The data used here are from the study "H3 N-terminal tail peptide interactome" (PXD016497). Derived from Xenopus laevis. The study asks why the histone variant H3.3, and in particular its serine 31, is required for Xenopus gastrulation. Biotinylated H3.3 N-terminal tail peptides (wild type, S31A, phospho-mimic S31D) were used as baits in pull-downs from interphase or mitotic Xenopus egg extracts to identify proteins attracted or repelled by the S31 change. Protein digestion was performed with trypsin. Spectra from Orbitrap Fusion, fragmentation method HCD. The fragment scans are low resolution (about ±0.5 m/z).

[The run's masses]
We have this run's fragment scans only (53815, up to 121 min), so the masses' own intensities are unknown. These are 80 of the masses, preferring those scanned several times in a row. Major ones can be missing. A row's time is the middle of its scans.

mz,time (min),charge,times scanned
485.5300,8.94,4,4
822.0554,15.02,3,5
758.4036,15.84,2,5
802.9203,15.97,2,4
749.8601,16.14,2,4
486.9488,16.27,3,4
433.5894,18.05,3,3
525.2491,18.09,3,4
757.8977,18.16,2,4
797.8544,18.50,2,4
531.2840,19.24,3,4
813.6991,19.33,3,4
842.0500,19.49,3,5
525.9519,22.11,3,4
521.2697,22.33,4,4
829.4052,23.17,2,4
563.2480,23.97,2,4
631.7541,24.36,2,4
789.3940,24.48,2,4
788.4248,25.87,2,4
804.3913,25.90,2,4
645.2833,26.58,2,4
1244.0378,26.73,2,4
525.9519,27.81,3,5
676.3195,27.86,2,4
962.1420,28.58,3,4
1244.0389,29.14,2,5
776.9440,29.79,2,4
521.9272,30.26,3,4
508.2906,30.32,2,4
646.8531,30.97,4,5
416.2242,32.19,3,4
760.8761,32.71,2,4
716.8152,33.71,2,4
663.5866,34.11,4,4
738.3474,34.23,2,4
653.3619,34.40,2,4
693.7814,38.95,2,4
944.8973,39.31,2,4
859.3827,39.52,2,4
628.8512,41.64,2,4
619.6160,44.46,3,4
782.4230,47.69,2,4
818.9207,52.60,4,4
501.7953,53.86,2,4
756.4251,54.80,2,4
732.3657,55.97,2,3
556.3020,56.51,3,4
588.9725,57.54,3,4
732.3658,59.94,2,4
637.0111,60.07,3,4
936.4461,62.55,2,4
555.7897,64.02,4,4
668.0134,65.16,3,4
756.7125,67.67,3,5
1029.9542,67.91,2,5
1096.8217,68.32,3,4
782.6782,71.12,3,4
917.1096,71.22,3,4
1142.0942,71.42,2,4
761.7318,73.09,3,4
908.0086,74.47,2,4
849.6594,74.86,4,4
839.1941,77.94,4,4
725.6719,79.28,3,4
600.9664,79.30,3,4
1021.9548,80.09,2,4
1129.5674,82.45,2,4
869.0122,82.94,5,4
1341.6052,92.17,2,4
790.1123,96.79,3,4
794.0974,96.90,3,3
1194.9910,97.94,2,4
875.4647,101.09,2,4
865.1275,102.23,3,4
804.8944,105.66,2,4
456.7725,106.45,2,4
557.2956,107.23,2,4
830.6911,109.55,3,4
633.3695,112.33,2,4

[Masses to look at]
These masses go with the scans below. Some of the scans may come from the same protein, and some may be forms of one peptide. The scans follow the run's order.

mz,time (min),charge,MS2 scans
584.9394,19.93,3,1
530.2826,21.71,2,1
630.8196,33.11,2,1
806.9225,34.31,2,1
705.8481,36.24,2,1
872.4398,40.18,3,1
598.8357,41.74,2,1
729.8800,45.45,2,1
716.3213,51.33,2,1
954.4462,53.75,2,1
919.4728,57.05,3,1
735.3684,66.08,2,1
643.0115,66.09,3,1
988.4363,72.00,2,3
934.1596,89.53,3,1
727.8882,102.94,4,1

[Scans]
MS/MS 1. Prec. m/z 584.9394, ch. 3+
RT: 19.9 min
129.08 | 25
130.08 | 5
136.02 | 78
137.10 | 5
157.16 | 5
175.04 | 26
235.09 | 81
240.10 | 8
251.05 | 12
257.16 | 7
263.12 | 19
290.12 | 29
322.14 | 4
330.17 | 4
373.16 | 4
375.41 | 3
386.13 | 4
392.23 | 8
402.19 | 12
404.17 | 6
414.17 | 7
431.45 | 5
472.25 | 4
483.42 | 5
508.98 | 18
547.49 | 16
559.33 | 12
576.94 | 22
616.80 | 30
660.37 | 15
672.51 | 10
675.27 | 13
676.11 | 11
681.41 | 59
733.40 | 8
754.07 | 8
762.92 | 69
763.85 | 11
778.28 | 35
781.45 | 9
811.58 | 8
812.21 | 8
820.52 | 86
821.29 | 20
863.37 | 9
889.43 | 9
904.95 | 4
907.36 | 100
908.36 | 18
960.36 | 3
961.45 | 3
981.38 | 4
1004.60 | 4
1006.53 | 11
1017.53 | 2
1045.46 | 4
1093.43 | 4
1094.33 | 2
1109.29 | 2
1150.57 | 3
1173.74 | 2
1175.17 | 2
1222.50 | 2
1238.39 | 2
Assigned peaks: 136.02: imm(Y), 157.16: y1-H2O, 175.04: y1, 392.23: b3, 402.19: y3, 472.25: y8-H2O^2, 508.98: y12^3, 547.49: b9^2 or y13^3, 559.33: y9^2, 616.80: y10^2, 660.37: y5, 672.51: y11-H2O^2, 681.41: y11^2, 754.07: y12-H2O^2, 762.92: y12^2, 820.52: y13^2, 960.36: b8-H2O, 1093.43: b9, 1094.33: b9 iso1, 1222.50: b10
Best hit: (+42.01)-ADYEDRVSDEEKVR
Probability: 0.99
Other possibilities: none close

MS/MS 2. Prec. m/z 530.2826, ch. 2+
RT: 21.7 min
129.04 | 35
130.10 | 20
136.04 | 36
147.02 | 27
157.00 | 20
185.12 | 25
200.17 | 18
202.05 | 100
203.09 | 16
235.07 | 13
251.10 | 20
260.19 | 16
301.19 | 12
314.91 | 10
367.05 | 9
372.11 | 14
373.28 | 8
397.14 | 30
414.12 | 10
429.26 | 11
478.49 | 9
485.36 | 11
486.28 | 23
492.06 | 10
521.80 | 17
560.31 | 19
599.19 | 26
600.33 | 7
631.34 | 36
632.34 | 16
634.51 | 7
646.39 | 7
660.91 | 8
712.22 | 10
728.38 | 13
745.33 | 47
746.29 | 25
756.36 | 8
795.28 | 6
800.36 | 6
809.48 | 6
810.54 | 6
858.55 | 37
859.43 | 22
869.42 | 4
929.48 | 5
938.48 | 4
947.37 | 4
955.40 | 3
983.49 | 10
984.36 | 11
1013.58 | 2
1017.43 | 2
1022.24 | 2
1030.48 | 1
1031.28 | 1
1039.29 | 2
Assigned peaks: 129.04: y1-H2O, 147.02: y1, 429.26: b3, 560.31: y5, 599.19: b5, 600.33: b5 iso1, 631.34: y6, 632.34: y6 iso1, 745.33: y7, 746.29: y7 iso1
Best hit: QWNAVVQSK
Probability: 0.90
Other possibilities: none close

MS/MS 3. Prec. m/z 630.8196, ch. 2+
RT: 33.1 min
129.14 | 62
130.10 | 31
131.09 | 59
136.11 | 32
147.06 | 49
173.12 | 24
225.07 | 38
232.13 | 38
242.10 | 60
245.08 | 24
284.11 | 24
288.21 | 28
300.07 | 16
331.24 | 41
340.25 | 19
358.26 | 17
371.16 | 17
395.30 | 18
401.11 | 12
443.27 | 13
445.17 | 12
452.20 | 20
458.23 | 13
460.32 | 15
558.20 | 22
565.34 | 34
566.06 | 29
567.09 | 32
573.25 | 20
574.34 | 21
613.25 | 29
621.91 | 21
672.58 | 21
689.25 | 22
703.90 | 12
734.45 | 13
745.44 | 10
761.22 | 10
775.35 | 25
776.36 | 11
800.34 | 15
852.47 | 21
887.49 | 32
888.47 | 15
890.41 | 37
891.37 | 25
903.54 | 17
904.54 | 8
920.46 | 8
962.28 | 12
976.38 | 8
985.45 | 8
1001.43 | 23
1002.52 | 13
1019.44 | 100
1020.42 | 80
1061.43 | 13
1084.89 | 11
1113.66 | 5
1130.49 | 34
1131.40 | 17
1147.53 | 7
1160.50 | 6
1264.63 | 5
Assigned peaks: 129.14: y1-H2O, 147.06: y1, 225.07: b2-NH3, 242.10: b2, 331.24: y3, 371.16: b3, 443.27: y4-NH3, 458.23: a4, 460.32: y4, 573.25: b5 or y5, 574.34: y10^2, 621.91: p-H2O^2, 775.35: y7, 776.36: y7 iso1, 890.41: y8, 891.37: y8 iso1, 1001.43: y9-H2O, 1002.52: y9-H2O iso1, 1019.44: y9, 1020.42: y9 iso1, 1130.49: y10-NH3, 1131.40: y10-NH3 iso1, 1147.53: y10
Best hit: LQEDSDLELAK
Probability: 0.99
Other possibilities: none close

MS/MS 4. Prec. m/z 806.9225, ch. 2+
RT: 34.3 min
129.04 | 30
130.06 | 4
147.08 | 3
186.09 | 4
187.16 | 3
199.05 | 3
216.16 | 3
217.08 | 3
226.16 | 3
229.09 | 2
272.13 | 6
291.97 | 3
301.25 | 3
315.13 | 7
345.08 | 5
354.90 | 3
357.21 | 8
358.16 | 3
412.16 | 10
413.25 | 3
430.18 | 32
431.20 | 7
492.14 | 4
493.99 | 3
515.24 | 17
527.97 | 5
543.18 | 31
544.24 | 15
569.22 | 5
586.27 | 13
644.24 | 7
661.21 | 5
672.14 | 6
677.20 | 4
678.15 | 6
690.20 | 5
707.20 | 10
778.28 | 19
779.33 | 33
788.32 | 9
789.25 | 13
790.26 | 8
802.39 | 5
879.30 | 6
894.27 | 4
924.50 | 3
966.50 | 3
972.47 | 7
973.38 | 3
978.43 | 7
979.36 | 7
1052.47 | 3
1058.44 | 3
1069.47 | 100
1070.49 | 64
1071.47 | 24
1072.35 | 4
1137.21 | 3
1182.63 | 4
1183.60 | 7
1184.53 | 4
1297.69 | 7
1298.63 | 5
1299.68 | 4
Assigned peaks: 272.13: y2, 315.13: b3, 412.16: b4-H2O, 430.18: b4, 431.20: b4 iso1, 515.24: a5, 543.18: b5, 544.24: b5 iso1, 569.22: y5-NH3, 586.27: y5, 778.28: y14^2, 802.39: y7, 972.47: y9, 973.38: y9 iso1, 1052.47: y10-NH3, 1069.47: y10, 1070.49: y10 iso1, 1182.63: y11, 1297.69: y12, 1298.63: y12 iso1
Best hit: GEKDIPGLTDNTVPR via the M+1 peak
Probability: 0.90
Other possibilities: none close

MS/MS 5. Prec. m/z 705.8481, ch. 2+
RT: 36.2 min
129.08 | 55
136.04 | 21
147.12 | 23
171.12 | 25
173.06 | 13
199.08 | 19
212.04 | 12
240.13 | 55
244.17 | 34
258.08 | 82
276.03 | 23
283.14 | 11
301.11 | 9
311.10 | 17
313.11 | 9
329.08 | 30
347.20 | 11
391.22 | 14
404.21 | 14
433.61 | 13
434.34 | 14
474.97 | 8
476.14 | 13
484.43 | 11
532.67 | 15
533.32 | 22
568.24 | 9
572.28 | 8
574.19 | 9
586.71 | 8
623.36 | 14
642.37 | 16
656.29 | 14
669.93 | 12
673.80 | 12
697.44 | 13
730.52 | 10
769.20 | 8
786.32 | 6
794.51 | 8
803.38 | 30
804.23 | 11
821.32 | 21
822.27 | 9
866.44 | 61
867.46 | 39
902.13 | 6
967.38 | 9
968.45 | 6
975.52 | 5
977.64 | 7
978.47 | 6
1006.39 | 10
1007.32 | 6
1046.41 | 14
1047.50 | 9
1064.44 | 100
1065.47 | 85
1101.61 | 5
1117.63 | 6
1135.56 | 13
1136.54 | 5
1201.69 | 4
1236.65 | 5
Assigned peaks: 129.08: y1-H2O, 136.04: imm(Y), 147.12: y1 or a2, 244.17: y2, 258.08: b3-H2O, 276.03: b3, 329.08: b4-H2O, 347.20: b4, 391.22: y3, 484.43: y8^2, 532.67: y9^2, 568.24: y10^2, 642.37: b7, 866.44: y7, 867.46: y7 iso1, 967.38: y8, 968.45: y8 iso1, 1064.44: y9, 1065.47: y9 iso1, 1117.63: y10-H2O, 1135.56: y10, 1136.54: y10 iso1, 1236.65: y11
Best hit: SSTAPTPNTYFPK
Probability: 0.99
Other possibilities: none close

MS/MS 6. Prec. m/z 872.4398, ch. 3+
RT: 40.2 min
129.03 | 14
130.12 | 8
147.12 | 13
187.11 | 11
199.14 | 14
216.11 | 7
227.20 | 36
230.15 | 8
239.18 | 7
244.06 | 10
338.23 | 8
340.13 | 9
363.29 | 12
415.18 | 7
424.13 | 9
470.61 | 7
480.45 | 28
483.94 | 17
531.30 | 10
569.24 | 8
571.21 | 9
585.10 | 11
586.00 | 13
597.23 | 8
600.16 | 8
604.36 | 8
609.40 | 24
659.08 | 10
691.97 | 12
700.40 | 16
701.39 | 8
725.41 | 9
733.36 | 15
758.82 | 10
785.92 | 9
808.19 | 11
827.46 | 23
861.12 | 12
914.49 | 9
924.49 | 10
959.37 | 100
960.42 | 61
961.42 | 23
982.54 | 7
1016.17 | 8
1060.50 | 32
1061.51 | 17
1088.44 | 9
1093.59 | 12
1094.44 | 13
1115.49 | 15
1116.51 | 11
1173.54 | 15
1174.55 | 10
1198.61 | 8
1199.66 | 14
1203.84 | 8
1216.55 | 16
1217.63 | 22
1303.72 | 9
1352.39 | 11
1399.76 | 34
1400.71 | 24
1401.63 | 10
Assigned peaks: 129.03: y1-H2O or b2^2, 147.12: y1, 338.23: b3-H2O, 363.29: y3, 480.45: y8^2, 604.36: y5, 700.40: y12^2, 733.36: y6, 808.19: y14^2, 827.46: b7, 914.49: b8, 959.37: y8 or y17^2, 1016.17: y18^2, 1060.50: y9, 1061.51: y9 iso1, 1115.49: b10, 1116.51: b10 iso1, 1173.54: y10, 1174.55: y10 iso1, 1198.61: b11-H2O, 1216.55: b11, 1399.76: y12, 1400.71: y12 iso1
Best hit: KQVQTLESSNTPELTPEEQLSEK
Probability: 0.99
Other possibilities: none close

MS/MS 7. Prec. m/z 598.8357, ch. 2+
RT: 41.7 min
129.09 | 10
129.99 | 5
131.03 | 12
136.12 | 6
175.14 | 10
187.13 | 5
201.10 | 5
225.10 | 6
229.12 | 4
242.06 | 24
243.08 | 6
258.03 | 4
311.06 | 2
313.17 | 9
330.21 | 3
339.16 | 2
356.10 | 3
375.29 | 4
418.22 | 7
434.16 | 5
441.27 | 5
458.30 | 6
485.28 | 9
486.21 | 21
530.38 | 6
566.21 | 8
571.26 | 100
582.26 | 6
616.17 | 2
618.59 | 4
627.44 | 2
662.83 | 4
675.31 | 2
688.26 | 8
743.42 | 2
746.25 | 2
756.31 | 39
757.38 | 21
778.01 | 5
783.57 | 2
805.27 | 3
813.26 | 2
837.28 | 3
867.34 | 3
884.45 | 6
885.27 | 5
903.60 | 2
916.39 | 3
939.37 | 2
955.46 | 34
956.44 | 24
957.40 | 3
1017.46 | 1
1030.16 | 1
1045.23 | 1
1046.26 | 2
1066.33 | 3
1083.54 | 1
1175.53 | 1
Assigned peaks: 175.14: y1, 225.10: b2-NH3, 242.06: b2, 313.17: b3, 330.21: y5^2, 441.27: b4, 530.38: y4, 756.31: y6, 757.38: y6 iso1, 867.34: y7-NH3, 884.45: y7, 885.27: y7 iso1, 955.46: y8, 956.44: y8 iso1, 1083.54: y9
Best hit: LQAQPEELLR
Probability: 0.99
Other possibilities: none close

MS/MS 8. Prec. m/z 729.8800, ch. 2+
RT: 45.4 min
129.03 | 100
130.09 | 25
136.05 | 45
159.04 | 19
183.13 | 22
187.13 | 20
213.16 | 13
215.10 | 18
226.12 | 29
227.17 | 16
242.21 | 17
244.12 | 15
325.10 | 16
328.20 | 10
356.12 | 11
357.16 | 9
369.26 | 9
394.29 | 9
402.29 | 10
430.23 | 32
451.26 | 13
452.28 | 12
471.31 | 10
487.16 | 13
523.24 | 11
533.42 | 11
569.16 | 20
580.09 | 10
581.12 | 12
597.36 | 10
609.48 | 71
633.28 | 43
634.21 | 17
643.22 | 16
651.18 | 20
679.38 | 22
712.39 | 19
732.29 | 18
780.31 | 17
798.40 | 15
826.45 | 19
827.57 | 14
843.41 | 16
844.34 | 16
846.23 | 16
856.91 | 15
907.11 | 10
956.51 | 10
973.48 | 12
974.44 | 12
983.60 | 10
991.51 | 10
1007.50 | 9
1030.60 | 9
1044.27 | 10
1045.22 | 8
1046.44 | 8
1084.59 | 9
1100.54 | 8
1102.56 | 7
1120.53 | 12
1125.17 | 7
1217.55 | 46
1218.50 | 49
Assigned peaks: 129.03: y1-H2O, 242.21: b2, 244.12: y2-H2O, 451.26: b4-NH3, 597.36: b5, 609.48: y10^2, 712.39: b6, 956.51: b8, 973.48: y8-H2O, 974.44: y8-NH3, 991.51: y8, 1084.59: b9, 1102.56: y9-H2O, 1120.53: y9, 1217.55: y10
Best hit: KLPEEDLMQLDK
Probability: 0.70
Other possibilities: KIPEEDLMQLDK [0.25]

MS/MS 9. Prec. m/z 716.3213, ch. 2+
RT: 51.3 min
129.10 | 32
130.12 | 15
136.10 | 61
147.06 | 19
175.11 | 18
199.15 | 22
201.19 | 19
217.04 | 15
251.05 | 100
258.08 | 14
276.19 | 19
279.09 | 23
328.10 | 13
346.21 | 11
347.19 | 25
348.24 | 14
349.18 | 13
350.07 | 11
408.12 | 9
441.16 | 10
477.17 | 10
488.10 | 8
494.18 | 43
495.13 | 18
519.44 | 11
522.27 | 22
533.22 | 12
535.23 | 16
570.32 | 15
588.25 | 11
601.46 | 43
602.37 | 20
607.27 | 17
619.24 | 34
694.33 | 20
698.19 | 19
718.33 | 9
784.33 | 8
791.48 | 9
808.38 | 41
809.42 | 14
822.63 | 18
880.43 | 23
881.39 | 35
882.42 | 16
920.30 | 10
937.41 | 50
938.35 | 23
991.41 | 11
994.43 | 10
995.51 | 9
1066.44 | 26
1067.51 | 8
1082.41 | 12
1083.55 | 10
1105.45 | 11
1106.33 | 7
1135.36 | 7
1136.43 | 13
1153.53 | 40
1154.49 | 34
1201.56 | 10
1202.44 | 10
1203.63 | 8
Assigned peaks: 136.10: imm(Y), 175.11: y1, 251.05: a2, 276.19: y2, 279.09: b2, 347.19: y3, 477.17: b4-H2O, 494.18: y4, 495.13: b4, 607.27: y5, 694.33: y6, 808.38: y7, 809.42: y7 iso1, 920.30: b8-H2O, 937.41: y8, 1066.44: y9, 1135.36: y10-H2O, 1153.53: y10, 1154.49: y10 iso1
Best hit: DYSEENSIFATR
Probability: 0.99
Other possibilities: none close

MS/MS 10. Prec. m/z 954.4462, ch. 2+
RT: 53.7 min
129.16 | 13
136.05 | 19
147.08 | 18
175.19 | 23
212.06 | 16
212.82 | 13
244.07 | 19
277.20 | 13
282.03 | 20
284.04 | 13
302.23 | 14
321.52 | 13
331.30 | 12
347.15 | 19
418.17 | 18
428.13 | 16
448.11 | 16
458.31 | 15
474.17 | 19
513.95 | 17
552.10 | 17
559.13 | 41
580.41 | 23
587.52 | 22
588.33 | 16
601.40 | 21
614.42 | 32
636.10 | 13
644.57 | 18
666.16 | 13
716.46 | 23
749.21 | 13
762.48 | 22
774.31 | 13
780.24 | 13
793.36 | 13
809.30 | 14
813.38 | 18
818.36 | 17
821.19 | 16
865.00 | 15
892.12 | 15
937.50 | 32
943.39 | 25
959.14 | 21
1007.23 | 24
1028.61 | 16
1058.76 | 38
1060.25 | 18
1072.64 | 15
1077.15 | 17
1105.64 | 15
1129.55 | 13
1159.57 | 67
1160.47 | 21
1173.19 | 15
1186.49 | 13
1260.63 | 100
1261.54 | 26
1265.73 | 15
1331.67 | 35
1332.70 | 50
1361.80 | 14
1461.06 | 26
Assigned peaks: 147.08: a2, 175.19: y1 or b2, 347.15: b4, 448.11: b5, 458.31: y4, 559.13: b6-H2O, 580.41: y10^2, 587.52: y5, 716.46: y6, 749.21: b8, 943.39: y8, 1058.76: y9, 1159.57: y10, 1160.47: y10 iso1, 1260.63: y11, 1261.54: y11 iso1, 1331.67: y12
Best hit: SSGDTEATTDNLEEGLIR
Probability: 0.99
Other possibilities: none close

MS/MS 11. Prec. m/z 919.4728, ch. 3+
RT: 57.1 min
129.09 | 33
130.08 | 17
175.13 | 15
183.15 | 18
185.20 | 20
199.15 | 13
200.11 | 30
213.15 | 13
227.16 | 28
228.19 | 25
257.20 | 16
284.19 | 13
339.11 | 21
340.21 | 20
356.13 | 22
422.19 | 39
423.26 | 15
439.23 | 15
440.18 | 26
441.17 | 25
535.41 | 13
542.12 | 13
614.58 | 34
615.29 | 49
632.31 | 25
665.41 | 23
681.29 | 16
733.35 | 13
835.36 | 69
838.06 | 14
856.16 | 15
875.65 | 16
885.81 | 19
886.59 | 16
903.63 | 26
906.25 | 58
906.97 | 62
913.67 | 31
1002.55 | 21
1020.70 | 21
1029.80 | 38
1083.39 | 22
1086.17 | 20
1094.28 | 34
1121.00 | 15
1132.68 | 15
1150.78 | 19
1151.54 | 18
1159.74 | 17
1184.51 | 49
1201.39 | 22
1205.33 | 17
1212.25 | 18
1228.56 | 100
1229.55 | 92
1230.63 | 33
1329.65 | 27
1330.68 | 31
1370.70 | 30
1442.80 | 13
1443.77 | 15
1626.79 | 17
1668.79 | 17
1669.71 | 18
Assigned peaks: 175.13: y1, 200.11: a2, 339.11: b3-NH3, 356.13: b3, 439.23: b4-H2O, 440.18: b4-NH3, 615.29: y5-NH3 or y10^2, 632.31: y5, 665.41: y11^2, 681.29: b6-H2O, 835.36: y14^2, 885.81: y15^2, 913.67: p-H2O^3, 1002.55: y8, 1020.70: y18-H2O^2, 1029.80: y18^2, 1094.28: y19^2, 1150.78: y20^2, 1201.39: y21^2, 1228.56: y10, 1229.55: y10 iso1, 1329.65: y11, 1442.80: y12, 1668.79: y14, 1669.71: y14 iso1
Best hit: QVQTLESSNTPELTPEEQLSEKLR
Probability: 0.99
Other possibilities: none close

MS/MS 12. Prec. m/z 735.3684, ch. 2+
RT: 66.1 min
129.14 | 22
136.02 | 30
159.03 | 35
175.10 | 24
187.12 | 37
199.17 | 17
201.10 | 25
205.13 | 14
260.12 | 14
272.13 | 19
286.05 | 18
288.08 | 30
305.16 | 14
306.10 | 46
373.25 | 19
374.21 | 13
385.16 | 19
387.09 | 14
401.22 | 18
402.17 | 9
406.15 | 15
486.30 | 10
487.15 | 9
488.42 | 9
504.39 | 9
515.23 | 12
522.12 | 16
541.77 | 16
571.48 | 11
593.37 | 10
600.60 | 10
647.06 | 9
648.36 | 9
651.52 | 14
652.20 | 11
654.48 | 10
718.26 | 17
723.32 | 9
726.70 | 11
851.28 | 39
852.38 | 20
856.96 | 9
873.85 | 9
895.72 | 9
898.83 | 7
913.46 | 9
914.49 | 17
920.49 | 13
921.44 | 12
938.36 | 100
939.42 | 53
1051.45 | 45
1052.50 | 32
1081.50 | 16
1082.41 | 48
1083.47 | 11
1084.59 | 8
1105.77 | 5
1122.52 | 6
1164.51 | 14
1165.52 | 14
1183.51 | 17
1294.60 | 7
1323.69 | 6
Assigned peaks: 129.14: y1-H2O, 159.03: imm(W), 187.12: b2-H2O, 205.13: b2, 288.08: b3-H2O, 305.16: y3, 306.10: b3, 401.22: b4-H2O, 406.15: y4, 851.28: y8, 852.38: y8 iso1, 938.36: y9, 939.42: y9 iso1, 1051.45: y10, 1052.50: y10 iso1, 1164.51: y11, 1165.52: b11, 1323.69: b13
Best hit: FGTLLSGSWDTTGK
Probability: 0.99
Other possibilities: none close

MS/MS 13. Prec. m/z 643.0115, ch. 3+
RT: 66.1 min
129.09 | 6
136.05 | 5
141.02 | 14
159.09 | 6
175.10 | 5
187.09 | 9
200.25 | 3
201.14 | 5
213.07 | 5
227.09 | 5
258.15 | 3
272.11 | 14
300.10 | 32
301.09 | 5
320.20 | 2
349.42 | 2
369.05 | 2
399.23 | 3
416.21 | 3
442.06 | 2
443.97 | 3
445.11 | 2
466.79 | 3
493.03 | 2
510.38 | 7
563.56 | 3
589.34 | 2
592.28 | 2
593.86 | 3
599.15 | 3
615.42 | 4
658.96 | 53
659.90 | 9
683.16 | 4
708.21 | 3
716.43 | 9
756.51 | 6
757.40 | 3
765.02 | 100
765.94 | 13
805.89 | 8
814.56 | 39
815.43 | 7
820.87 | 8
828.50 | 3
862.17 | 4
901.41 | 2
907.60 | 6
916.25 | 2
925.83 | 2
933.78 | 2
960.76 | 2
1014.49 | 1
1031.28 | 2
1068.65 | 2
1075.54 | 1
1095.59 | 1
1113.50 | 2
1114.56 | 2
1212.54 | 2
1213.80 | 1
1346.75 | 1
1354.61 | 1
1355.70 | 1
Assigned peaks: 159.09: imm(W), 175.10: y1, 272.11: a2, 300.10: b2, 416.21: y3, 615.42: y10^2, 658.96: y11^2, 716.43: y12^2, 765.02: y13^2, 814.56: y14^2, 907.60: y15^2, 1114.56: y9-H2O
Best hit: LWVPDSPNRGFIELQR
Probability: 0.99
Other possibilities: none close

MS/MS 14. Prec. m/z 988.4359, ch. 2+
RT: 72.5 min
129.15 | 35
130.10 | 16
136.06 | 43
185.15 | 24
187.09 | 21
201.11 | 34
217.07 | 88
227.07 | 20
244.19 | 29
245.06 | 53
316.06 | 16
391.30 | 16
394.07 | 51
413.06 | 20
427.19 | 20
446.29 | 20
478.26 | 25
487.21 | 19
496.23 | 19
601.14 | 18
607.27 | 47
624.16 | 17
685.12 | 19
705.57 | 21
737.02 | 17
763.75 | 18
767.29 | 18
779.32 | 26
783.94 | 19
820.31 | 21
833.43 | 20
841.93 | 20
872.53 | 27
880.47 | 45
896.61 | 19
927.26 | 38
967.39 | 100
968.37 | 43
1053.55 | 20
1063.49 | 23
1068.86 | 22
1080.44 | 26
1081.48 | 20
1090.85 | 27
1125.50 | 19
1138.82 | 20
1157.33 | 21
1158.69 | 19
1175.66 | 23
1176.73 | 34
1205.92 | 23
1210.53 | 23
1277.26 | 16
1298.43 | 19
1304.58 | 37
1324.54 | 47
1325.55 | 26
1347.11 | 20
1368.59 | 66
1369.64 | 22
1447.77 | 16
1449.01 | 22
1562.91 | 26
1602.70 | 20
Assigned peaks: 136.06: imm(Y), 217.07: a2, 227.07: b2-H2O, 245.06: b2, 478.26: y4, 607.27: y5, 624.16: a5, 767.29: b6, 779.32: y7, 880.47: y8, 967.39: y9, 968.37: y9 iso1, 1063.49: y10-NH3, 1080.44: y10, 1081.48: y10 iso1, 1324.54: y12, 1325.55: y12 iso1, 1602.70: y14
Best hit: MLEDYDEISTGDEGVFR
Probability: 0.99
Other possibilities: none close

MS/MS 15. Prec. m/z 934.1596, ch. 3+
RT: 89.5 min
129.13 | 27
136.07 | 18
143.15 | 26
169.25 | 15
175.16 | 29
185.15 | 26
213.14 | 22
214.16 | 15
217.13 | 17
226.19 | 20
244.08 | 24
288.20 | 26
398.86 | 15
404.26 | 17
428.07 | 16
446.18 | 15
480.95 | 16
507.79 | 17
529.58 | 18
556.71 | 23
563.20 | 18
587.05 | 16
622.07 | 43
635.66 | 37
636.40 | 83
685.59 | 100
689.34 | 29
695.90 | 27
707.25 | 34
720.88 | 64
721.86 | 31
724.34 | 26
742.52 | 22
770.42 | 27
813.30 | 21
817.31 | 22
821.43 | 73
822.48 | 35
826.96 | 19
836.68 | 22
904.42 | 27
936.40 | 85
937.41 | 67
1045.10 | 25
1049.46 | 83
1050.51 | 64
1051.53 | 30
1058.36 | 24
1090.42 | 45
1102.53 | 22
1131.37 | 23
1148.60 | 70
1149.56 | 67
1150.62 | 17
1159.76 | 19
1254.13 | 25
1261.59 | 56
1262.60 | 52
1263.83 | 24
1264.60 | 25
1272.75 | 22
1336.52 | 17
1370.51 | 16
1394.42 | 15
Assigned peaks: 143.15: a2, 175.16: y1, 288.20: y2, 563.20: y4, 685.59: b14^2, 689.34: y6-H2O, 707.25: y6, 720.88: b15^2, 770.42: b16^2, 821.43: y7, 822.48: y7 iso1, 826.96: b17^2, 936.40: y8, 1049.46: y9, 1050.51: y9 iso1, 1102.53: y21-H2O^2, 1148.60: y10, 1261.59: y11, 1262.60: y11 iso1
Best hit: AVPDPVHSPVSEGPAVLVLDNGSFQLR
Probability: 0.90
Other possibilities: none close

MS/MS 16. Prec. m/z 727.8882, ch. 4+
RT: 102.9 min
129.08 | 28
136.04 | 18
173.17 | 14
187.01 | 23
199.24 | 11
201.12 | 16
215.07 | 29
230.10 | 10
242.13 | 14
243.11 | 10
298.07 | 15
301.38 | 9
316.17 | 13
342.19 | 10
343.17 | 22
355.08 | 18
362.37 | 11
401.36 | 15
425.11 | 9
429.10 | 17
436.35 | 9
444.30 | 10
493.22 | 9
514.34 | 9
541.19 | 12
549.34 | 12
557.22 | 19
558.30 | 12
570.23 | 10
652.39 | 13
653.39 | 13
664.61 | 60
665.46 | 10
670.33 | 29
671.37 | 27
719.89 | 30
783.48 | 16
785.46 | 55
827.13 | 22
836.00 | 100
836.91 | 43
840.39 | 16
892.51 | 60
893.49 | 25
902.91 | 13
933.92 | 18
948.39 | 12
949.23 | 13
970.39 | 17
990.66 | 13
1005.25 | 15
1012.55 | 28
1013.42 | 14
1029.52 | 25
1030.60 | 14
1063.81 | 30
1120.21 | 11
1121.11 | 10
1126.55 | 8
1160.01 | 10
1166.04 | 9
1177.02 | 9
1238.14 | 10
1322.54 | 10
Assigned peaks: 129.08: y1-H2O, 173.17: a2, 201.12: b2, 316.17: b3, 362.37: y3, 429.10: b4, 557.22: b5, 652.39: b6-H2O, 653.39: b6-NH3, 664.61: y12^2, 670.33: b6, 719.89: y13-H2O^2, 783.48: b7, 785.46: y14^2, 836.00: y15^2, 892.51: y8 or y16^2, 949.23: y17^2, 1012.55: b9, 1013.42: b9 iso1, 1029.52: y9, 1030.60: y9 iso1, 1063.81: y19^2, 1120.21: y20^2, 1166.04: b21^2
Best hit: ISDLQLLNDLLTLEGLQHADQTDKSK
Probability: 0.99
Other possibilities: none close

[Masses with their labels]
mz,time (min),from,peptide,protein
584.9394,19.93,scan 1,(+42.01)-ADYEDRVSDEEKVR,capza1.L
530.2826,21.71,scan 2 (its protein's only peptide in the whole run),QWNAVVQSK,Uncharacterized protein (A0A974DD06) (rests on one peptide)
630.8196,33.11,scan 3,LQEDSDLELAK,eif3j.L
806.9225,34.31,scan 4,GEKDIPGLTDNTVPR via the M+1 peak,rps6
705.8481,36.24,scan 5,SSTAPTPNTYFPK,a variant or close relative of plaa
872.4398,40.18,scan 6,KQVQTLESSNTPELTPEEQLSEK,eif3j.L
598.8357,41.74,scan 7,LQAQPEELLR,Cullin-9 (A0A974HIR8)
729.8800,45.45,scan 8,KLPEEDLMQLDK (I or L uncertain),plaa
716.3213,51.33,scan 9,DYSEENSIFATR,pbdc1.S
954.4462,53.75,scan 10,SSGDTEATTDNLEEGLIR,ckap4.L
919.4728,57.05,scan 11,QVQTLESSNTPELTPEEQLSEKLR,eif3j.L
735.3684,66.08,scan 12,FGTLLSGSWDTTGK,plaa
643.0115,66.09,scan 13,LWVPDSPNRGFIELQR,plaa
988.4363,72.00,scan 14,MLEDYDEISTGDEGVFR,Cullin-9 (A0A974HIR8)
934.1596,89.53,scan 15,AVPDPVHSPVSEGPAVLVLDNGSFQLR,actr5.S
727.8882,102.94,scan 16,ISDLQLLNDLLTLEGLQHADQTDKSK,Cullin-9 (A0A974HIR8)

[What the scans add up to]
- Scans 3, 6 and 11: 3 peptides of Eukaryotic translation initiation factor 3 subunit J (eif3j.L, A0A8J0URN2). These scans cover residues 94-118 and 122-132 of its 258 residues.
- Scans 5, 8, 12 and 13: 4 peptides of Phospholipase A-2-activating protein (plaa, Q6GM65) or of its close relatives.
- Scans 7, 14 and 16: 3 peptides of Cullin-9 (XELAEV_18026429mg, A0A974HIR8). These scans cover residues 24-33, 392-408 and 622-647 of its 2503 residues.